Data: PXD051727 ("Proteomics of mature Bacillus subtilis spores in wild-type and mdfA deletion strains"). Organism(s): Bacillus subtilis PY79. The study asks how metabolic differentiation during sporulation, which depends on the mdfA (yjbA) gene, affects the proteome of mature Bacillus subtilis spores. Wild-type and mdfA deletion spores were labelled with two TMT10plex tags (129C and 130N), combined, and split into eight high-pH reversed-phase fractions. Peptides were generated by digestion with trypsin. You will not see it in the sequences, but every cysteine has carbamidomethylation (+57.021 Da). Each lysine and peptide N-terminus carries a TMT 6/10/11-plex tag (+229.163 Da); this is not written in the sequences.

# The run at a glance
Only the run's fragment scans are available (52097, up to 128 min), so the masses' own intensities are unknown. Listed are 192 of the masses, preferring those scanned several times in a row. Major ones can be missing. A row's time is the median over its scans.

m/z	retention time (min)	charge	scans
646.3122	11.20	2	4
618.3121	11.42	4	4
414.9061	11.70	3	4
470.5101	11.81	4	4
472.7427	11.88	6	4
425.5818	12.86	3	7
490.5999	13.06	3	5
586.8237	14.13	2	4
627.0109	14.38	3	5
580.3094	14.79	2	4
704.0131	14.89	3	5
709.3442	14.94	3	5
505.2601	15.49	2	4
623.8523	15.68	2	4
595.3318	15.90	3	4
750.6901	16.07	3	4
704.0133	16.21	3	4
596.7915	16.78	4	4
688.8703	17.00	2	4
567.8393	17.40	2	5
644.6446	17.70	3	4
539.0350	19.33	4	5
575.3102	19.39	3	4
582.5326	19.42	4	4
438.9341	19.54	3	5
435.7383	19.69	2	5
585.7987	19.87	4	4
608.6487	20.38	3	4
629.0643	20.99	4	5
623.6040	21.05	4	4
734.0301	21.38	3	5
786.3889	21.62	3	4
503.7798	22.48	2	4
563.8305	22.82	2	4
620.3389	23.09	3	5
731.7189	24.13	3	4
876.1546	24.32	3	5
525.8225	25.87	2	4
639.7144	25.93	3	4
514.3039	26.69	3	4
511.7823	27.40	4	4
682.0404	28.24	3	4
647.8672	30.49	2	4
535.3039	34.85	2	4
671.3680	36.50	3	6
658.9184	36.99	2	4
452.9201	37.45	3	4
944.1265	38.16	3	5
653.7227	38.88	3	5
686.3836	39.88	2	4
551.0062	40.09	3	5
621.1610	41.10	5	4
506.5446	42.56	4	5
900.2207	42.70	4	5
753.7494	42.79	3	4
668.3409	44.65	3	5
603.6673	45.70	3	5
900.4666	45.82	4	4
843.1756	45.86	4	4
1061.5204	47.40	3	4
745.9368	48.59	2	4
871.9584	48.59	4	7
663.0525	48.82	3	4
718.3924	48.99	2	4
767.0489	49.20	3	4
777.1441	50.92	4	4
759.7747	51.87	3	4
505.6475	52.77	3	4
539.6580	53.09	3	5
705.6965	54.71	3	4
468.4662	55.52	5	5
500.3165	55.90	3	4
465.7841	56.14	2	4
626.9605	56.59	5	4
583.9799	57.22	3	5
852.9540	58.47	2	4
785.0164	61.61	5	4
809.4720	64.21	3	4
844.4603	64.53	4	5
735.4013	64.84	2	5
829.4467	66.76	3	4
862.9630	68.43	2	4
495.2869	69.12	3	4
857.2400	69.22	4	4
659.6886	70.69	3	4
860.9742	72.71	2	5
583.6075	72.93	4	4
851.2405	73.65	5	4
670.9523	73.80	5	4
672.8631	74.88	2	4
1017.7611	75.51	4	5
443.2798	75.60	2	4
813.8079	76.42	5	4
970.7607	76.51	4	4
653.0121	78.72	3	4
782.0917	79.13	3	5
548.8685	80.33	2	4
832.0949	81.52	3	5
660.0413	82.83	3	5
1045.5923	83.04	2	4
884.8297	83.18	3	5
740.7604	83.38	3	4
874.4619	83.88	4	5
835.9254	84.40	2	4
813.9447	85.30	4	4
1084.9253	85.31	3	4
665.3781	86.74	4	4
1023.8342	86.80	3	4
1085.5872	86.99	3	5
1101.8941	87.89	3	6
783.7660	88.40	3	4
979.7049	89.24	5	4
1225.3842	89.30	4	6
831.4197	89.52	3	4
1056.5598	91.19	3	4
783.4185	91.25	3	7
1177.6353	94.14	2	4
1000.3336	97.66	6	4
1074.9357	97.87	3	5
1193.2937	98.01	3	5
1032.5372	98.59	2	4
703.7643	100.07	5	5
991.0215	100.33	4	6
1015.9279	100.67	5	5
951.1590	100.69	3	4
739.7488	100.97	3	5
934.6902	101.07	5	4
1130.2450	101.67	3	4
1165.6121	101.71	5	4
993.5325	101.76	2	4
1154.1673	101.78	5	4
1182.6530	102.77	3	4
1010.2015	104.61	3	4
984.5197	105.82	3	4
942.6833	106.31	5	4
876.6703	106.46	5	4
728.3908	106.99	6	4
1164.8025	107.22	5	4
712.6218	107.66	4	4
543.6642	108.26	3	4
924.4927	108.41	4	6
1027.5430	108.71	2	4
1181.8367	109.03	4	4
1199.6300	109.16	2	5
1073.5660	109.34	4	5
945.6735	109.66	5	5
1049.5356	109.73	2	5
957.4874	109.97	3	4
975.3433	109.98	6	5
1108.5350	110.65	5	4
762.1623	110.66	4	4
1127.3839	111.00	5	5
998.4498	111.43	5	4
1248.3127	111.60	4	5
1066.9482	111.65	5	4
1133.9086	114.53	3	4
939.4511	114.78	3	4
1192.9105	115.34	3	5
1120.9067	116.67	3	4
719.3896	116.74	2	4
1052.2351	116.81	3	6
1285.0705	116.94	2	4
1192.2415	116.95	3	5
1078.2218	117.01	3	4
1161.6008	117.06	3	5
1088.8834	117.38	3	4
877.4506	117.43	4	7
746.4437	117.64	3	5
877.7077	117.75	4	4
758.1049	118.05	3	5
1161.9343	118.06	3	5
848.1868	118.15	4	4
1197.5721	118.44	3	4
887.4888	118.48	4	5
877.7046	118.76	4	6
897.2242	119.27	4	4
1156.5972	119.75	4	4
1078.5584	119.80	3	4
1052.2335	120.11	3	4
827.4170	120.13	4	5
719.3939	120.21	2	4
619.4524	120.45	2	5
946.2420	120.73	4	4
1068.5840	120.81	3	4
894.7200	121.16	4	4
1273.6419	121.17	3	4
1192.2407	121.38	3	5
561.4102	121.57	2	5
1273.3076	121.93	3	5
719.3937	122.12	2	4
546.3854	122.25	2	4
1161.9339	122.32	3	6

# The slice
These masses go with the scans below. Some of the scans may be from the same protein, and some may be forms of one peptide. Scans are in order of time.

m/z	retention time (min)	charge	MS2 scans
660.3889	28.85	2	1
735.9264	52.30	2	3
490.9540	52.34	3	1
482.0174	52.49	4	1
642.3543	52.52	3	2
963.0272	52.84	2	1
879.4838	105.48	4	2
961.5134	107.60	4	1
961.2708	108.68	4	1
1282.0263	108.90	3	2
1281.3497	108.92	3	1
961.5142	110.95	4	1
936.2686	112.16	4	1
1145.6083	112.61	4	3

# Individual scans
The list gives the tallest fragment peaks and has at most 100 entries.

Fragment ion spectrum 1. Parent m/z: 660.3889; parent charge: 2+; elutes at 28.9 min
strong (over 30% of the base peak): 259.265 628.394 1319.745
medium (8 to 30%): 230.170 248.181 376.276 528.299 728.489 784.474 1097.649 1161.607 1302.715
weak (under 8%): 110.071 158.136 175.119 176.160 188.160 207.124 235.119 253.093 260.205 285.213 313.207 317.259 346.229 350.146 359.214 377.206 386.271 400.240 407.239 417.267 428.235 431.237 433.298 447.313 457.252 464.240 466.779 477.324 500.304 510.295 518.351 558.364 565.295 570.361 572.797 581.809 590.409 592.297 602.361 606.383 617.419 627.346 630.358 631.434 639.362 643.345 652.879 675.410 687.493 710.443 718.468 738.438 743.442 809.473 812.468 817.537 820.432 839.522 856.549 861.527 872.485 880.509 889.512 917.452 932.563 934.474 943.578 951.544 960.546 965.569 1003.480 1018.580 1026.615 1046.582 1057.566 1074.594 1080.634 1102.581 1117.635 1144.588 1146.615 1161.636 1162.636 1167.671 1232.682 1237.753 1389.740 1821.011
Suggested sequence: M(ox)SQPIAAK
Match probability: 90%
Not ruled out: none
Explained peaks: 376.276 y1, 447.313 y2, 518.351 y3, 631.434 y4, 728.489 y5, 856.549 y6, 943.578 y7, 377.206 b1, 464.240 b2, 592.297 b3, 839.522 y6-NH3, 400.240 b2-CH4SO, 528.299 b3-CH4SO, 738.438 b5-CH4SO, 809.473 b6-CH4SO, 880.509 b7-CH4SO, 628.394 precursor-CH4SO 2+, 230.170 intact tag
Looks chimeric with: RNFIEANAR (2+, m/z 660.37): 175.119 y1, 431.237 y4, 820.432 y7, 889.512 b5, 934.474 y8, 960.546 b6, 1074.594 b7

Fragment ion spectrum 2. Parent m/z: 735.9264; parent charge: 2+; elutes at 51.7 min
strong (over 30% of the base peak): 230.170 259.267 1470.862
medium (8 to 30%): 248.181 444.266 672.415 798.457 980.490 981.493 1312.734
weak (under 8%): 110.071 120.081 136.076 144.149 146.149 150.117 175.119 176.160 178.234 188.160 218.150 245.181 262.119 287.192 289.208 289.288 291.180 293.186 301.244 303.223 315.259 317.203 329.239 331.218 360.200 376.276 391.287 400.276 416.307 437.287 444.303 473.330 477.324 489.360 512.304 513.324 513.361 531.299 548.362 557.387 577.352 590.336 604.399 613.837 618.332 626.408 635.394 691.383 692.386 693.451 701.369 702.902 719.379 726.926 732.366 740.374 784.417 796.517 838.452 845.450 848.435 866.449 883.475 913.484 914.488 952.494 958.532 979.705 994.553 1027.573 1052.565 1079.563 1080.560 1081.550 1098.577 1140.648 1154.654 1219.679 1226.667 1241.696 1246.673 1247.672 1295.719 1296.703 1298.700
Suggested sequence: SPVILGVSEGAGR
Match probability: 90%
Not ruled out: none
Explained peaks: 175.119 y1, 360.200 y4, 732.366 y8, 845.450 y9, 958.532 y10, 1154.654 y12, 317.203 b1, 513.324 b3, 626.408 b4, 796.517 b6, 289.208 a1, 726.926 precursor-H2O 2+, 230.170 intact tag
Looks chimeric with: TLIDYSATK (2+, m/z 735.43): 376.276 y1, 444.303 b2, 477.324 y2, 548.362 y3, 557.387 b3, 635.394 y4, 672.415 b4, 798.457 y5, 913.484 y6

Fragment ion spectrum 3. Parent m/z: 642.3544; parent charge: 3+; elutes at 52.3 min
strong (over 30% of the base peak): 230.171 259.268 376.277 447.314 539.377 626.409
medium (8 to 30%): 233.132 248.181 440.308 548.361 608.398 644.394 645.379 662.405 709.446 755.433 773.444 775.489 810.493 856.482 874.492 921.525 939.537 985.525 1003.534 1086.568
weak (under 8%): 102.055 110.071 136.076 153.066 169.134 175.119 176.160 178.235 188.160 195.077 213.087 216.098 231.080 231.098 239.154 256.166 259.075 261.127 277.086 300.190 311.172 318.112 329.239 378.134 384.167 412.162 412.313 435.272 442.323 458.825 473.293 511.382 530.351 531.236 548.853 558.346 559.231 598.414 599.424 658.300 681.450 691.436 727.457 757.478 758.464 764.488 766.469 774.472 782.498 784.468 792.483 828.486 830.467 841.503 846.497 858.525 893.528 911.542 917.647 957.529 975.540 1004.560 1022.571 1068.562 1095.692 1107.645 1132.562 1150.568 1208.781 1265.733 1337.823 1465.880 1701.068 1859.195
Suggested sequence: PLVSM(ox)TEM(ox)LNTAK
Match probability: 99%
Not ruled out: none
Explained peaks: 376.277 y1, 447.314 y2, 548.361 y3, 662.405 y4, 775.489 y5, 440.308 b2, 539.377 b3, 626.409 b4, 773.444 b5, 874.492 b6, 1003.534 b7, 1150.568 b8, 530.351 y3-H2O, 644.394 y4-H2O, 645.379 y4-NH3, 757.478 y5-H2O, 758.464 y5-NH3, 858.525 y6-CH4SO, 608.398 b4-H2O, 709.446 b5-CH4SO, 755.433 b5-H2O, 810.493 b6-CH4SO, 856.482 b6-H2O, 939.537 b7-CH4SO, 985.525 b7-H2O, 1086.568 b8-CH4SO, 1132.562 b8-H2O, 412.313 a2, 511.382 a3, 598.414 a4, 846.497 a6, 975.540 a7, 213.087 internal TE-H2O, 216.098 internal NT, 231.098 internal TE, 233.132 internal M(ox)L-CO, 259.075 internal EM(ox)-H2O, 261.127 internal M(ox)L, 277.086 internal EM(ox), 300.190 internal LVS, 378.134 internal M(ox)TE, 102.055 immonium E, 230.171 intact tag

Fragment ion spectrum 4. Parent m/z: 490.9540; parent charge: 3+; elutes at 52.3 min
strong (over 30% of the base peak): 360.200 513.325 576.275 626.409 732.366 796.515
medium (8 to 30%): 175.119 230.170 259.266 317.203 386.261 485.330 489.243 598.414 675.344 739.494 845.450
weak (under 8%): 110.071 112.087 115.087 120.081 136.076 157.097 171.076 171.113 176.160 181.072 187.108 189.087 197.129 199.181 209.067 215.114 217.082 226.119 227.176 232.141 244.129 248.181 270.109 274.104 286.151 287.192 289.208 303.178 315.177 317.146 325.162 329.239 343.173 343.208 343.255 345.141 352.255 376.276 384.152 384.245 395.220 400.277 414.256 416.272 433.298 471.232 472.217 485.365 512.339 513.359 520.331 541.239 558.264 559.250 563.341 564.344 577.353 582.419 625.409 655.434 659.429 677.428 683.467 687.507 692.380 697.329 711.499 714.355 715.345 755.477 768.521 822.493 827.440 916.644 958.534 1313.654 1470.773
Same neutral mass as scan 2, at another charge. Recurring here: that scan's b3, b4, b6, y1, y4, y8, y9 and y10.
Suggested sequence: SPVILGVSEGAGR
Match probability: 99%
Not ruled out: none
Explained peaks: 175.119 y1, 232.141 y2, 303.178 y3, 360.200 y4, 489.243 y5, 576.275 y6, 675.344 y7, 732.366 y8, 845.450 y9, 958.534 y10, 317.203 b1, 414.256 b2, 513.325 b3, 626.409 b4, 739.494 b5, 796.515 b6, 215.114 y2-NH3, 286.151 y3-NH3, 343.173 y4-NH3, 471.232 y5-H2O, 472.217 y5-NH3, 558.264 y6-H2O, 559.250 y6-NH3, 714.355 y8-H2O, 715.345 y8-NH3, 827.440 y9-H2O, 289.208 a1, 386.261 a2, 485.330 a3, 598.414 a4, 711.499 a5, 768.521 a6, 157.097 internal GV, 171.113 internal LG, 187.108 internal VS, 189.087 internal SE-CO, 197.129 internal PV, 199.181 internal IL-CO, 217.082 internal SE, 226.119 internal GVS-H2O, 227.176 internal IL, 244.129 internal GVS, 274.104 internal SEG, 345.141 internal SEGA, 112.087 immonium R-NH3, 230.170 intact tag

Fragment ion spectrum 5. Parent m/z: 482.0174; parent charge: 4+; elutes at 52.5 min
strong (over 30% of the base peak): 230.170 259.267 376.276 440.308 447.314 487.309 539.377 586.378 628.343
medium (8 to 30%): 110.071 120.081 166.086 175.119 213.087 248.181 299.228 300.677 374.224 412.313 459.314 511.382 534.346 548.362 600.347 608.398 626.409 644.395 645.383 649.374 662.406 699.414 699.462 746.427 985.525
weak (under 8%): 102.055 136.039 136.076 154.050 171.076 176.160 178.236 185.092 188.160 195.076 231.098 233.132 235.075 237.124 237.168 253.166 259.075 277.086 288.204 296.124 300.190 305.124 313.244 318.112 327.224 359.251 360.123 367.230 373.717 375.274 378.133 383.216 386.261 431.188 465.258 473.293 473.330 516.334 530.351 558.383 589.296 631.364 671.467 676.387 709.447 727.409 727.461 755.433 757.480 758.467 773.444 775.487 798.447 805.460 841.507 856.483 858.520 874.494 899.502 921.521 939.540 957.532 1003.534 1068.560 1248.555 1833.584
The same neutral mass as scan 3, in a different charge state and at about the same time. Recurring here: that scan's b5, b6, b7, y1, y2, y3, y4 and y5.
Suggested sequence: PLVSM(ox)TEM(ox)LNTAK
Match probability: 99%
Not ruled out: none
Explained peaks: 376.276 y1, 447.314 y2, 548.362 y3, 662.406 y4, 775.487 y5, 327.224 b1, 440.308 b2, 539.377 b3, 626.409 b4, 773.444 b5, 874.494 b6, 1003.534 b7, 359.251 y1-NH3, 530.351 y3-H2O, 644.395 y4-H2O, 645.383 y4-NH3, 757.480 y5-H2O, 758.467 y5-NH3, 608.398 b4-H2O, 709.447 b5-CH4SO, 755.433 b5-H2O, 856.483 b6-H2O, 939.540 b7-CH4SO, 985.525 b7-H2O, 299.228 a1, 412.313 a2, 511.382 a3, 213.087 internal TE-H2O, 231.098 internal TE, 235.075 internal SM(ox), 259.075 internal EM(ox)-H2O, 277.086 internal EM(ox), 300.190 internal LVS, 360.123 internal M(ox)TE-H2O, 378.133 internal M(ox)TE, 102.055 immonium E, 230.170 intact tag

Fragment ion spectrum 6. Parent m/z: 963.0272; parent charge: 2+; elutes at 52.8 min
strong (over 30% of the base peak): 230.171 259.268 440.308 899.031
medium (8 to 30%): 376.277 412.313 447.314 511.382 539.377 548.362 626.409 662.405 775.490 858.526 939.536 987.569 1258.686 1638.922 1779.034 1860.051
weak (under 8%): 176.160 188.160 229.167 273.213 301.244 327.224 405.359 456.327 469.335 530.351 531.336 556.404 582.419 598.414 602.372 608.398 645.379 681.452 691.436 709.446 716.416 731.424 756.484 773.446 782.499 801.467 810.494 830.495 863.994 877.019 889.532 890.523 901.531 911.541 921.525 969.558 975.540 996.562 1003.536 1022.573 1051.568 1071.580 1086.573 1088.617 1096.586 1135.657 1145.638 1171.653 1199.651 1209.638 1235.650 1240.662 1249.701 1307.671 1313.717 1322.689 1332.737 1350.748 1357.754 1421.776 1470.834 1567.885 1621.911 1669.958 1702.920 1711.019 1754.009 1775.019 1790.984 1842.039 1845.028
The same neutral mass as scan 5, at another charge and at about the same time. The peaks in common include that scan's b4, b5, b7, y1, y2, y3, y4 and y5.
Suggested sequence: PLVSM(ox)TEM(ox)LNTAK
Match probability: 99%
Not ruled out: none
Explained peaks: 376.277 y1, 447.314 y2, 548.362 y3, 662.405 y4, 775.490 y5, 1051.568 y7, 327.224 b1, 440.308 b2, 539.377 b3, 626.409 b4, 773.446 b5, 1003.536 b7, 530.351 y3-H2O, 531.336 y3-NH3, 645.379 y4-NH3, 858.526 y6-CH4SO, 987.569 y7-CH4SO, 1088.617 y8-CH4SO, 1235.650 y9-CH4SO, 1322.689 y10-CH4SO, 608.398 b4-H2O, 709.446 b5-CH4SO, 810.494 b6-CH4SO, 939.536 b7-CH4SO, 1086.573 b8-CH4SO, 1199.651 b9-CH4SO, 412.313 a2, 511.382 a3, 598.414 a4, 975.540 a7, 230.171 intact tag

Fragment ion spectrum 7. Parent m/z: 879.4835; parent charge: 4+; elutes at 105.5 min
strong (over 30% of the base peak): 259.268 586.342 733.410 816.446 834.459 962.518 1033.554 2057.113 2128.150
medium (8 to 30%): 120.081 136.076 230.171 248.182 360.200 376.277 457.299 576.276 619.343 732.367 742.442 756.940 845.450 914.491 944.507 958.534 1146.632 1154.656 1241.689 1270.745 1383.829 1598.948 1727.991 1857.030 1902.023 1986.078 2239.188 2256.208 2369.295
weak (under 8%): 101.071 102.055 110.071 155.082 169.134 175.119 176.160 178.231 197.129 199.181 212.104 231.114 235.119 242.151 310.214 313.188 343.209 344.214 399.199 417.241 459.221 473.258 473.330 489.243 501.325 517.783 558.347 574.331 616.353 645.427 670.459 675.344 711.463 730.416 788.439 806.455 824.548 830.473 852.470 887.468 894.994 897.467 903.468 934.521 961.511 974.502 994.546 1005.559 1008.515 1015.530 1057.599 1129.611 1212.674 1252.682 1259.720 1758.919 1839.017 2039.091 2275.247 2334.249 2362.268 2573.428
Compared with scan 4, the neutral mass is about 2044.06 Da heavier. Recurring here: scan 4's y1, y4, y5, y6, y7, y8, y9 and y10.
Suggested sequence: NLEFTQAILQAAEEEKSPVILGVSEGAGR
Match probability: 99%
Not ruled out: none
Explained peaks: 175.119 y1, 360.200 y4, 489.243 y5, 576.276 y6, 675.344 y7, 732.367 y8, 845.450 y9, 958.534 y10, 1057.599 y11, 1154.656 y12, 1241.689 y13, 1598.948 y14, 1727.991 y15, 1857.030 y16, 1986.078 y17, 2057.113 y18, 2128.150 y19, 2256.208 y20, 2369.295 y21, 344.214 b1, 457.299 b2, 586.342 b3, 733.410 b4, 834.459 b5, 962.518 b6, 1033.554 b7, 1146.632 b8, 1259.720 b9, 1839.017 y16-H2O, 2039.091 y18-H2O, 2239.188 y20-NH3, 816.446 b5-H2O, 944.507 b6-H2O, 1129.611 b8-NH3, 558.347 a3, 934.521 a6, 1005.559 a7, 169.134 internal PV-CO, 197.129 internal PV, 242.151 internal LQ, 310.214 internal PVI, 313.188 internal QAI, 616.353 internal EEK, 101.071 immonium Q, 102.055 immonium E, 120.081 immonium F, 230.171 intact tag

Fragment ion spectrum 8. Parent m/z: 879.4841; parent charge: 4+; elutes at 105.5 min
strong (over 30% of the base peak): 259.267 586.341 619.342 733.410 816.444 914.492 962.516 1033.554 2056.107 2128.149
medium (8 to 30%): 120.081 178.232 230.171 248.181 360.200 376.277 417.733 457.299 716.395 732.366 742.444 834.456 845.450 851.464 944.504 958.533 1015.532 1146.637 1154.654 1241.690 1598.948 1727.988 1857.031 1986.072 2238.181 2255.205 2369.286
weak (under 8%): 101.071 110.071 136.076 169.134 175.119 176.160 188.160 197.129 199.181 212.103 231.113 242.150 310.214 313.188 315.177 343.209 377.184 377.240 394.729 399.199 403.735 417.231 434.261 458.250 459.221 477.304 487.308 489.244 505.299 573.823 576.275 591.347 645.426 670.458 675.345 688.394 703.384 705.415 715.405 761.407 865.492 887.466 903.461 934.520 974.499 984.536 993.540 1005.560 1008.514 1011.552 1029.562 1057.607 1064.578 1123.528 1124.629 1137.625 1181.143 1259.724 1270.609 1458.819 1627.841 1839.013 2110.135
The same precursor as scan 7 and at about the same time. Recurring here: that scan's y12, y13, y14, y15, y16, y17, y19 and y21.
Suggested sequence: NLEFTQAILQAAEEEKSPVILGVSEGAGR
Match probability: 99%
Not ruled out: none
Explained peaks: 175.119 y1, 360.200 y4, 489.244 y5, 576.275 y6, 675.345 y7, 732.366 y8, 845.450 y9, 958.533 y10, 1057.607 y11, 1154.654 y12, 1241.690 y13, 1598.948 y14, 1727.988 y15, 1857.031 y16, 1986.072 y17, 993.540 y17 2+, 2128.149 y19, 1064.578 y19 2+, 2369.286 y21, 457.299 b2, 586.341 b3, 733.410 b4, 834.456 b5, 962.516 b6, 1033.554 b7, 1146.637 b8, 1259.724 b9, 1458.819 b11, 1137.625 b16 2+, 1181.143 b17 2+, 1839.013 y16-H2O, 984.536 y17-H2O 2+, 2110.135 y19-H2O, 2238.181 y20-H2O, 715.405 b4-H2O, 816.444 b5-H2O, 944.504 b6-H2O, 705.415 a4, 934.520 a6, 1005.560 a7, 169.134 internal PV-CO, 197.129 internal PV, 242.150 internal LQ, 310.214 internal PVI, 313.188 internal QAI, 377.184 internal FTQ, 487.308 internal EK, 703.384 internal EEKS, 101.071 immonium Q, 120.081 immonium F, 230.171 intact tag

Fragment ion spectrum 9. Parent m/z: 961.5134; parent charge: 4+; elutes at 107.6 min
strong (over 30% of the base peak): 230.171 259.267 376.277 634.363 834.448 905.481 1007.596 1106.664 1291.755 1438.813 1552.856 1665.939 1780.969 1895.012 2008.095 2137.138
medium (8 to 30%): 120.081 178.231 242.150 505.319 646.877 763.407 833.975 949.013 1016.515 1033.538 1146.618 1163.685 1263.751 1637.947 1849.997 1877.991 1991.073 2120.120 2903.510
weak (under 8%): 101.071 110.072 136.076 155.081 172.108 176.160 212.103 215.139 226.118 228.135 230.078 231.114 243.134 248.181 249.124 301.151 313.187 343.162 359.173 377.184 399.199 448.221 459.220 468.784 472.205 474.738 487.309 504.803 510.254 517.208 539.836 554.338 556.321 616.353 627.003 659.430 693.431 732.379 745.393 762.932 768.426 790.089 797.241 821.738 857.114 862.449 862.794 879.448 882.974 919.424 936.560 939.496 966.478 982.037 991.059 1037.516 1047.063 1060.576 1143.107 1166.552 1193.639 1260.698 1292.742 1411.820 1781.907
Suggested sequence: EKGYAVGQFNLN(deam)NLEFTQAILQAAEEEK
Match probability: 60%
Not ruled out: EKGYAVGQFNLNN(deam)LEFTQAILQAAEEEK (prob. 25%)
The fragments leave the site open.
Explained peaks for the leading candidate: 376.277 y1, 505.319 y2, 634.363 y3, 763.407 y4, 834.448 y5, 905.481 y6, 1033.538 y7, 1146.618 y8, 936.560 b4, 468.784 b4 2+, 1007.596 b5, 1106.664 b6, 1163.685 b7, 1291.755 b8, 1438.813 b9, 1552.856 b10, 1665.939 b11, 1780.969 b12, 1895.012 b13, 2008.095 b14, 2137.138 b15, 487.309 y2-H2O, 616.353 y3-H2O, 745.393 y4-H2O, 1016.515 y7-NH3, 768.426 b10-NH3 2+, 1877.991 b13-NH3, 939.496 b13-NH3 2+, 1991.073 b14-NH3, 2120.120 b15-NH3, 1263.751 a8, 1637.947 a11, 215.139 internal LE-CO, 228.135 internal NL, 230.078 internal N(deam)N, 231.114 internal FT-H2O, 242.150 internal LQ, 243.134 internal LE, 249.124 internal FT, 301.151 internal TQA, 313.187 internal QAI, 343.162 internal NLN(deam), 359.173 internal FTQ-H2O, 377.184 internal FTQ, 448.221 internal FTQA, 472.205 internal N(deam)NLE, 101.071 immonium Q, 120.081 immonium F, 136.076 immonium Y, 230.171 intact tag

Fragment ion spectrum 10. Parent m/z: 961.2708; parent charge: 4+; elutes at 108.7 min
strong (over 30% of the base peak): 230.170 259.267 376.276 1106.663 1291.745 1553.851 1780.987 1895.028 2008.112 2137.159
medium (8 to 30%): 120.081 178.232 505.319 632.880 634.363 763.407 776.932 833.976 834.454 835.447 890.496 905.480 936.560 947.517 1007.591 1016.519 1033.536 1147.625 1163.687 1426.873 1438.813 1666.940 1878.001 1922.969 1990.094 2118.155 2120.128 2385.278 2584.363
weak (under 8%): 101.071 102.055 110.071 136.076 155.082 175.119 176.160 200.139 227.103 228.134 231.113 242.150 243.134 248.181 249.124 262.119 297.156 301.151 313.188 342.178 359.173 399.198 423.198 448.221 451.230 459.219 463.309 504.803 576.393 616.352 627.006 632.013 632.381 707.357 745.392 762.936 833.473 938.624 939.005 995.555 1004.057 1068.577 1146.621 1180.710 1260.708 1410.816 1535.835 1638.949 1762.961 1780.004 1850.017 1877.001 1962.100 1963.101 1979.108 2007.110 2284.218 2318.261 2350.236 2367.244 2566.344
Suggested sequence: EKGYAVGQFNLNNLEFTQAILQAAEEEK
Match probability: 99%
Not ruled out: none
Explained peaks: 376.276 y1, 505.319 y2, 634.363 y3, 763.407 y4, 905.480 y6, 1033.536 y7, 1146.621 y8, 936.560 b4, 1007.591 b5, 1106.663 b6, 1163.687 b7, 1291.745 b8, 1438.813 b9, 776.932 b10 2+, 833.473 b11 2+, 890.496 b12 2+, 947.517 b13 2+, 2007.110 b14, 1004.057 b14 2+, 1068.577 b15 2+, 616.352 y3-H2O, 745.392 y4-H2O, 1016.519 y7-NH3, 1535.835 b10-NH3, 1762.961 b12-NH3, 1877.001 b13-NH3, 939.005 b13-NH3 2+, 1990.094 b14-NH3, 2118.155 b15-H2O, 2367.244 b17-NH3, 2566.344 b19-NH3, 1410.816 a9, 1979.108 a14, 228.134 internal AVG, 301.151 internal TQA, 313.188 internal QAI, 342.178 internal NLN, 448.221 internal FTQA, 101.071 immonium Q, 102.055 immonium E, 120.081 immonium F, 136.076 immonium Y, 230.170 intact tag

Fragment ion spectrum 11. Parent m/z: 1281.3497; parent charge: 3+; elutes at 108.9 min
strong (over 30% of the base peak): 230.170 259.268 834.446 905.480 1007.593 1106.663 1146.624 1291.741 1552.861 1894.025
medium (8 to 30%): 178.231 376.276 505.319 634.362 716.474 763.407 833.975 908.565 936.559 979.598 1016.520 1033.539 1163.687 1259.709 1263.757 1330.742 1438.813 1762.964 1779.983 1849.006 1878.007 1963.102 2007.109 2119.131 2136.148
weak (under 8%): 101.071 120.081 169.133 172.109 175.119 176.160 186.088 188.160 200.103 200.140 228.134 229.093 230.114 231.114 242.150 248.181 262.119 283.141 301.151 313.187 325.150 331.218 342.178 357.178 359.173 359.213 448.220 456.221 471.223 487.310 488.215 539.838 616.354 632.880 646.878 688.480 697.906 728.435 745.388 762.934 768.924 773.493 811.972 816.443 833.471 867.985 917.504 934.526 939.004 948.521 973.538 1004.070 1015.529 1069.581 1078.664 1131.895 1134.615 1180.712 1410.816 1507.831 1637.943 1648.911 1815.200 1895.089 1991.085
The same neutral mass as scan 10, at another charge and at about the same time. Shared peaks include scan 10's b14, y1, y2, y3, y4, y6, y7 and y8.
Suggested sequence: EKGYAVGQFNLNNLEFTQAILQAAEEEK
Match probability: 90%
Not ruled out: none
Explained peaks: 376.276 y1, 505.319 y2, 634.362 y3, 763.407 y4, 834.446 y5, 905.480 y6, 1033.539 y7, 1146.624 y8, 1259.709 y9, 1330.742 y10, 359.213 b1, 716.474 b2, 773.493 b3, 936.559 b4, 1007.593 b5, 1106.663 b6, 1163.687 b7, 1291.741 b8, 1438.813 b9, 1552.861 b10, 833.471 b11 2+, 1779.983 b12, 1894.025 b13, 2007.109 b14, 2136.148 b15, 487.310 y2-H2O, 616.354 y3-H2O, 745.388 y4-H2O, 1015.529 y7-H2O, 1016.520 y7-NH3, 1648.911 b11-NH3, 1762.964 b12-NH3, 939.004 b13-NH3 2+, 2119.131 b15-NH3, 331.218 a1, 688.480 a2, 908.565 a4, 979.598 a5, 1078.664 a6, 1263.757 a8, 1410.816 a9, 172.109 internal QA-CO, 186.088 internal GQ, 200.103 internal QA, 200.140 internal NL-CO, 228.134 internal NL, 229.093 internal NN, 230.114 internal TQ, 242.150 internal LQ, 262.119 internal FN, 283.141 internal TQA-H2O, 301.151 internal TQA, 313.187 internal QAI, 342.178 internal NLN, 357.178 internal NLE, 448.220 internal FTQA, 456.221 internal NLNN, 471.223 internal NNLE, 101.071 immonium Q, 120.081 immonium F, 230.170 intact tag

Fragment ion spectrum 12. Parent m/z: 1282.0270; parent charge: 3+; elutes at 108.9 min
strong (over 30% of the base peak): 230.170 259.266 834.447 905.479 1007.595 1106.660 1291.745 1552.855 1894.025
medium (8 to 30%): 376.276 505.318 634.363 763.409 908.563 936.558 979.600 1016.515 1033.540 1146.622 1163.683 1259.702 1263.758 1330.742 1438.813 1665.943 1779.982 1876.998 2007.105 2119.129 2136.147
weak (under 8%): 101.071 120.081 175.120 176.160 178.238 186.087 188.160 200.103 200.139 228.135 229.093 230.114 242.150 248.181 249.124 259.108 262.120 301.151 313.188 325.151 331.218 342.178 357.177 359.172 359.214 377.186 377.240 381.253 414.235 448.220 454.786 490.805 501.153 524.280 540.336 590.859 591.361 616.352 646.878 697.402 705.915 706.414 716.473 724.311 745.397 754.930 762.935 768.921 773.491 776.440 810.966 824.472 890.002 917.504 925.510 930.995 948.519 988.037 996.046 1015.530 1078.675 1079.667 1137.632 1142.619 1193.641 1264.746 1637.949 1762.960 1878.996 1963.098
Suggested sequence: EKGYAVGQFNLNNLEFTQAILQAAEEEK as its M+2 isotope
Match probability: 98%
Not ruled out: none
Explained peaks: 376.276 y1, 505.318 y2, 634.363 y3, 763.409 y4, 834.447 y5, 905.479 y6, 1033.540 y7, 1146.622 y8, 1259.702 y9, 1330.742 y10, 359.214 b1, 716.473 b2, 773.491 b3, 936.558 b4, 1007.595 b5, 1106.660 b6, 1163.683 b7, 1291.745 b8, 1438.813 b9, 1552.855 b10, 1665.943 b11, 1779.982 b12, 1894.025 b13, 2007.105 b14, 2136.147 b15, 616.352 y3-H2O, 745.397 y4-H2O, 1015.530 y7-H2O, 1016.515 y7-NH3, 824.472 b11-H2O 2+, 1762.960 b12-NH3, 1876.998 b13-NH3, 2119.129 b15-NH3, 331.218 a1, 908.563 a4, 979.600 a5, 1078.675 a6, 1637.949 a11, 186.087 internal GQ, 200.103 internal QA, 200.139 internal NL-CO, 228.135 internal NL, 229.093 internal NN, 230.114 internal TQ, 242.150 internal LQ, 249.124 internal FT, 262.120 internal FN, 301.151 internal TQA, 313.188 internal QAI, 342.178 internal NLN, 357.177 internal NLE, 359.172 internal FTQ-H2O, 377.186 internal FTQ, 414.235 internal TQAI, 448.220 internal FTQA, 101.071 immonium Q, 120.081 immonium F, 230.170 intact tag

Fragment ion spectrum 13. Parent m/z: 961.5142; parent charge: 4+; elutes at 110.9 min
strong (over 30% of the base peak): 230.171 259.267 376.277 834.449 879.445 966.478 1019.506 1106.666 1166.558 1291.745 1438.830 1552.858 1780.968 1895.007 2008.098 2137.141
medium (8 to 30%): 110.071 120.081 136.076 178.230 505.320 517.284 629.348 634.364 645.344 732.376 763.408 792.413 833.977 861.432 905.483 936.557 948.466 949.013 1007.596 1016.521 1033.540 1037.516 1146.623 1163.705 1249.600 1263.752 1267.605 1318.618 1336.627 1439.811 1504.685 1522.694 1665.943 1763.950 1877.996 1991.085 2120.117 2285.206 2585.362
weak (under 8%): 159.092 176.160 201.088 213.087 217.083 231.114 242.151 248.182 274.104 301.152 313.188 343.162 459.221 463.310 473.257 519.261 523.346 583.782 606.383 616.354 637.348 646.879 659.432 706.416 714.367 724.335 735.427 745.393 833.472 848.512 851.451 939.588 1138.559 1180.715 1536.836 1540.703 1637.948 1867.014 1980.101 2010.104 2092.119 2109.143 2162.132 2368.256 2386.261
Compared with scan 10, this peptide measures about 0.97 Da heavier. The peaks in common include scan 10's b11 2+, y1, y2, y3, y4, y6, y7 and y8. Shifted by that mass: scan 10's b14 to 2008.098.
Suggested sequence: EKGYAVGQFNLN(deam)NLEFTQAILQAAEEEK
Match probability: 75%
Not ruled out: EKGYAVGQFNLNN(deam)LEFTQAILQAAEEEK (prob. 20%)
The fragments leave the site open.
Explained peaks for the leading candidate: 376.277 y1, 505.320 y2, 634.364 y3, 763.408 y4, 834.449 y5, 905.483 y6, 1033.540 y7, 1146.623 y8, 936.557 b4, 1007.596 b5, 1106.666 b6, 1291.745 b8, 1552.858 b10, 1665.943 b11, 833.472 b11 2+, 1780.968 b12, 1895.007 b13, 2008.098 b14, 2137.141 b15, 616.354 y3-H2O, 745.393 y4-H2O, 1016.521 y7-NH3, 1763.950 b12-NH3, 1877.996 b13-NH3, 1991.085 b14-NH3, 2120.117 b15-NH3, 1263.752 a8, 1637.948 a11, 1867.014 a13, 1980.101 a14, 2109.143 a15, 201.088 internal AE, 242.151 internal LQ, 301.152 internal TQA, 313.188 internal QAI, 343.162 internal NLN(deam), 120.081 immonium F, 136.076 immonium Y, 230.171 intact tag, 833.977 b11 2+ isotope

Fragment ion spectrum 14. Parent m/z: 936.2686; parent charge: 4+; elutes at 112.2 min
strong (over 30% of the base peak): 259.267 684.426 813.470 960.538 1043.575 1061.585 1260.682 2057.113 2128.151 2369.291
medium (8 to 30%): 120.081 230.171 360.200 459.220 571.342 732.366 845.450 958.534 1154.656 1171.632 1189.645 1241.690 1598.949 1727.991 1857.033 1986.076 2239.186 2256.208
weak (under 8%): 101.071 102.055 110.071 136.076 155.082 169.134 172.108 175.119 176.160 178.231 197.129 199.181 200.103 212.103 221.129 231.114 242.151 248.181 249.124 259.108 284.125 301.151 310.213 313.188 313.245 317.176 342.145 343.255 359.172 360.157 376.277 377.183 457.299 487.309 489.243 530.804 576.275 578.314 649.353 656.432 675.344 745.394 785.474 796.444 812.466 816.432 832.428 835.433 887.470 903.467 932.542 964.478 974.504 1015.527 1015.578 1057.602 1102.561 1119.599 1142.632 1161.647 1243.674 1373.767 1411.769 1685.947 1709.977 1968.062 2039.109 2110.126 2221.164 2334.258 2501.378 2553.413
Compared with scan 8, the neutral mass is about 227.14 Da heavier. Recurring here: that scan's y12, y13, y14, y15, y16, y17, y19 and y21. Shifted by that mass: scan 8's b2 to 684.426 (b4 here), b3 to 813.470 (b5 here), b4 to 960.538 (b6 here), b5 to 1061.585 (b7 here), b6 to 1189.645 (b8 here).
Suggested sequence: LNNLEFTQAILQAAEEEKSPVILGVSEGAGR
Match probability: 99%
Not ruled out: none
Explained peaks: 175.119 y1, 360.200 y4, 489.243 y5, 576.275 y6, 675.344 y7, 732.366 y8, 845.450 y9, 958.534 y10, 1057.602 y11, 1154.656 y12, 1241.690 y13, 1598.949 y14, 1727.991 y15, 1857.033 y16, 1986.076 y17, 2057.113 y18, 2128.151 y19, 2256.208 y20, 2369.291 y21, 2553.413 y23, 343.255 b1, 457.299 b2, 571.342 b3, 684.426 b4, 813.470 b5, 960.538 b6, 1061.585 b7, 1189.645 b8, 1260.682 b9, 1373.767 b10, 1685.947 b13, 2501.378 b18, 1709.977 y15-H2O, 1968.062 y17-H2O, 2039.109 y18-H2O, 2110.126 y19-H2O, 2239.186 y20-NH3, 1119.599 y20-H2O 2+, 796.444 b5-NH3, 1043.575 b7-H2O, 1171.632 b8-H2O, 656.432 a4, 785.474 a5, 932.542 a6, 1161.647 a8, 169.134 internal PV-CO, 172.108 internal QA-CO, 197.129 internal PV, 200.103 internal QA, 221.129 internal FT-CO, 231.114 internal FT-H2O, 242.151 internal LQ, 249.124 internal FT, 301.151 internal TQA, 310.213 internal PVI, 313.188 internal QAI, 359.172 internal FTQ-H2O, 377.183 internal FTQ, 487.309 internal EK, 745.394 internal EEEK, 101.071 immonium Q, 102.055 immonium E, 120.081 immonium F, 230.171 intact tag

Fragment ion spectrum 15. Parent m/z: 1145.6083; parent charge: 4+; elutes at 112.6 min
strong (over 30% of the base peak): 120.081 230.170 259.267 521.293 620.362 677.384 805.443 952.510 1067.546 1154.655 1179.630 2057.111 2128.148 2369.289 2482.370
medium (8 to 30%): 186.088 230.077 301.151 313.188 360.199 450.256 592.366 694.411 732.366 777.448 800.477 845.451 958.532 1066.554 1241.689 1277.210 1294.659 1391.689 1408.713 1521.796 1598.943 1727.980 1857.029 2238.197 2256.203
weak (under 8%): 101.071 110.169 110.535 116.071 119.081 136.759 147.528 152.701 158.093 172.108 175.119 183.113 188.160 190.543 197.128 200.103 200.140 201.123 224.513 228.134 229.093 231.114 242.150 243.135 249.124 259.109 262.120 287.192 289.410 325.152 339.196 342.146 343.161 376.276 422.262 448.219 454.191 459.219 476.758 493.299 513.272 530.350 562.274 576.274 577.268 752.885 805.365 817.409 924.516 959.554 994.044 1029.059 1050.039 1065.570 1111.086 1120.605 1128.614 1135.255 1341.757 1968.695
Compared with scan 14, this peptide measures about 837.36 Da heavier. Shared peaks include that scan's y13, y14, y15, y16, y18, y19, y20 and y21. Shifted by that mass: scan 14's b2 to 1294.659 (b10 here), b3 to 1408.713 (b11 here), b4 to 1521.796 (b12 here).
Suggested sequence: GYAVGQFNLN(deam)NLEFTQAILQAAEEEKSPVILGVSEGAGR
Match probability: 75%
Not ruled out: GYAVGQFNLNN(deam)LEFTQAILQAAEEEKSPVILGVSEGAGR (prob. 10%)
Explained peaks for the leading candidate: 175.119 y1, 360.199 y4, 576.274 y6, 732.366 y8, 845.451 y9, 958.532 y10, 1154.655 y12, 1241.689 y13, 1598.943 y14, 1727.980 y15, 1857.029 y16, 2057.111 y18, 1029.059 y18 2+, 2128.148 y19, 2256.203 y20, 1128.614 y20 2+, 2369.289 y21, 2482.370 y22, 1277.210 y23 2+, 287.192 b1, 450.256 b2, 521.293 b3, 620.362 b4, 677.384 b5, 805.443 b6, 952.510 b7, 1066.554 b8, 1179.630 b9, 1294.659 b10, 1408.713 b11, 1521.796 b12, 158.093 y1-NH3, 2238.197 y20-H2O, 1391.689 b11-NH3, 422.262 a2, 493.299 a3, 592.366 a4, 777.448 a6, 924.516 a7, 172.108 internal QA-CO, 186.088 internal GQ, 197.128 internal PV, 200.103 internal QA, 200.140 internal NL-CO, 228.134 internal NL, 230.077 internal N(deam)N, 231.114 internal FT-H2O, 242.150 internal LQ, 243.135 internal LE, 249.124 internal FT, 262.120 internal FN, 301.151 internal TQA, 313.188 internal QAI, 343.161 internal NLN(deam), 448.219 internal FTQA, 101.071 immonium Q, 120.081 immonium F, 230.170 intact tag

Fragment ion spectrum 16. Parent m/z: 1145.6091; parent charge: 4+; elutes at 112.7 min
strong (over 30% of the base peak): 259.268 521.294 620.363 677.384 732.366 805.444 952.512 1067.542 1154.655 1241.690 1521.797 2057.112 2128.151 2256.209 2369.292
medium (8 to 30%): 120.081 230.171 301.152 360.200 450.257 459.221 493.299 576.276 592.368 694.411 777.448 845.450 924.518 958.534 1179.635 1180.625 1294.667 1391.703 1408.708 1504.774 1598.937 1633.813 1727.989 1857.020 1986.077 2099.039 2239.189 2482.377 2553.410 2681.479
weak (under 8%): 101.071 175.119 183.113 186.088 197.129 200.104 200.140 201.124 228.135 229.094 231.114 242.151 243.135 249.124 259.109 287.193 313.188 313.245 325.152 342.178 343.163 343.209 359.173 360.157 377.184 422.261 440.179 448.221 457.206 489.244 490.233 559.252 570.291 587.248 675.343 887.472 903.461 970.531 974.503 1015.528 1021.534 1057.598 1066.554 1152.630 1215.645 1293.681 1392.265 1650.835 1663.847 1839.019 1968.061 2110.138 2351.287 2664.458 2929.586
Compared with scan 14, this peptide measures about 837.36 Da heavier. Recurring here: scan 14's y15, y16, y17, y18, y19, y20, y21 and y23. Moved by the same mass: that scan's b1 to 1180.625 (b9 here), b2 to 1294.667 (b10 here), b3 to 1408.708 (b11 here), b4 to 1521.797 (b12 here), b5 to 1650.835 (b13 here).
Suggested sequence: GYAVGQFN(deam)LNNLEFTQAILQAAEEEKSPVILGVSEGAGR
Match probability: 80%
Not ruled out: GYAVGQFNLN(deam)NLEFTQAILQAAEEEKSPVILGVSEGAGR (prob. 10%)
The fragments leave the site open.
Explained peaks for the leading candidate: 175.119 y1, 360.200 y4, 489.244 y5, 576.276 y6, 675.343 y7, 732.366 y8, 845.450 y9, 958.534 y10, 1057.598 y11, 1154.655 y12, 1241.690 y13, 1598.937 y14, 1727.989 y15, 1857.020 y16, 1986.077 y17, 2057.112 y18, 2128.151 y19, 2256.209 y20, 2369.292 y21, 2482.377 y22, 2553.410 y23, 2681.479 y24, 2929.586 y26, 287.193 b1, 450.257 b2, 521.294 b3, 620.363 b4, 677.384 b5, 805.444 b6, 952.512 b7, 1067.542 b8, 1180.625 b9, 1294.667 b10, 1408.708 b11, 1521.797 b12, 1650.835 b13, 559.252 y6-NH3, 1839.019 y16-H2O, 1968.061 y17-H2O, 2110.138 y19-H2O, 2239.189 y20-NH3, 2351.287 y21-H2O, 2664.458 y24-NH3, 1504.774 b12-NH3, 1633.813 b13-NH3, 422.261 a2, 493.299 a3, 592.368 a4, 777.448 a6, 924.518 a7, 1152.630 a9, 186.088 internal GQ, 197.129 internal PV, 200.104 internal QA, 200.140 internal LN-CO, 228.135 internal LN, 229.094 internal NN, 231.114 internal FT-H2O, 242.151 internal LQ, 243.135 internal LE, 249.124 internal FT, 301.152 internal TQA, 313.188 internal QAI, 342.178 internal LNN, 343.163 internal N(deam)LN, 359.173 internal FTQ-H2O, 377.184 internal FTQ, 448.221 internal FTQA, 457.206 internal N(deam)LNN, 490.233 internal FN(deam)LN, 101.071 immonium Q, 120.081 immonium F, 230.171 intact tag

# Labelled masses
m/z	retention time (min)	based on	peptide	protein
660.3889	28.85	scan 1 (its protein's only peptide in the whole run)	M(ox)SQPIAAK	yvgK (rests on one peptide)
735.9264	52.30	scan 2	SPVILGVSEGAGR	fbaA
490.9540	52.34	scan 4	SPVILGVSEGAGR	fbaA
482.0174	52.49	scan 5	PLVSM(ox)TEM(ox)LNTAK	fbaA
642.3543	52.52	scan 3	PLVSM(ox)TEM(ox)LNTAK	fbaA
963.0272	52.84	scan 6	PLVSM(ox)TEM(ox)LNTAK	fbaA
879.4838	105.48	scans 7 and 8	NLEFTQAILQAAEEEKSPVILGVSEGAGR	fbaA
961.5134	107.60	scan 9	EKGYAVGQFNLN(deam)NLEFTQAILQAAEEEK (site uncertain)	fbaA
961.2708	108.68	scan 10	EKGYAVGQFNLNNLEFTQAILQAAEEEK	fbaA
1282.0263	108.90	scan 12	EKGYAVGQFNLNNLEFTQAILQAAEEEK as its M+2 isotope	fbaA
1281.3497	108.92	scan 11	EKGYAVGQFNLNNLEFTQAILQAAEEEK	fbaA
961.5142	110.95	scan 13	EKGYAVGQFNLN(deam)NLEFTQAILQAAEEEK (site uncertain)	fbaA
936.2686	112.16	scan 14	LNNLEFTQAILQAAEEEKSPVILGVSEGAGR	fbaA
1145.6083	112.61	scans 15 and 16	GYAVGQFN(deam)LNNLEFTQAILQAAEEEKSPVILGVSEGAGR (site uncertain)	fbaA

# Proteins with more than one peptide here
- Scans 2, 3, 4, 5, 6, 7, 8, 9, 10, 11, 12, 13, 14, 15 and 16: 6 peptides of Probable fructose-bisphosphate aldolase (fbaA, P13243). These scans cover residues 2-55 of its 285 residues.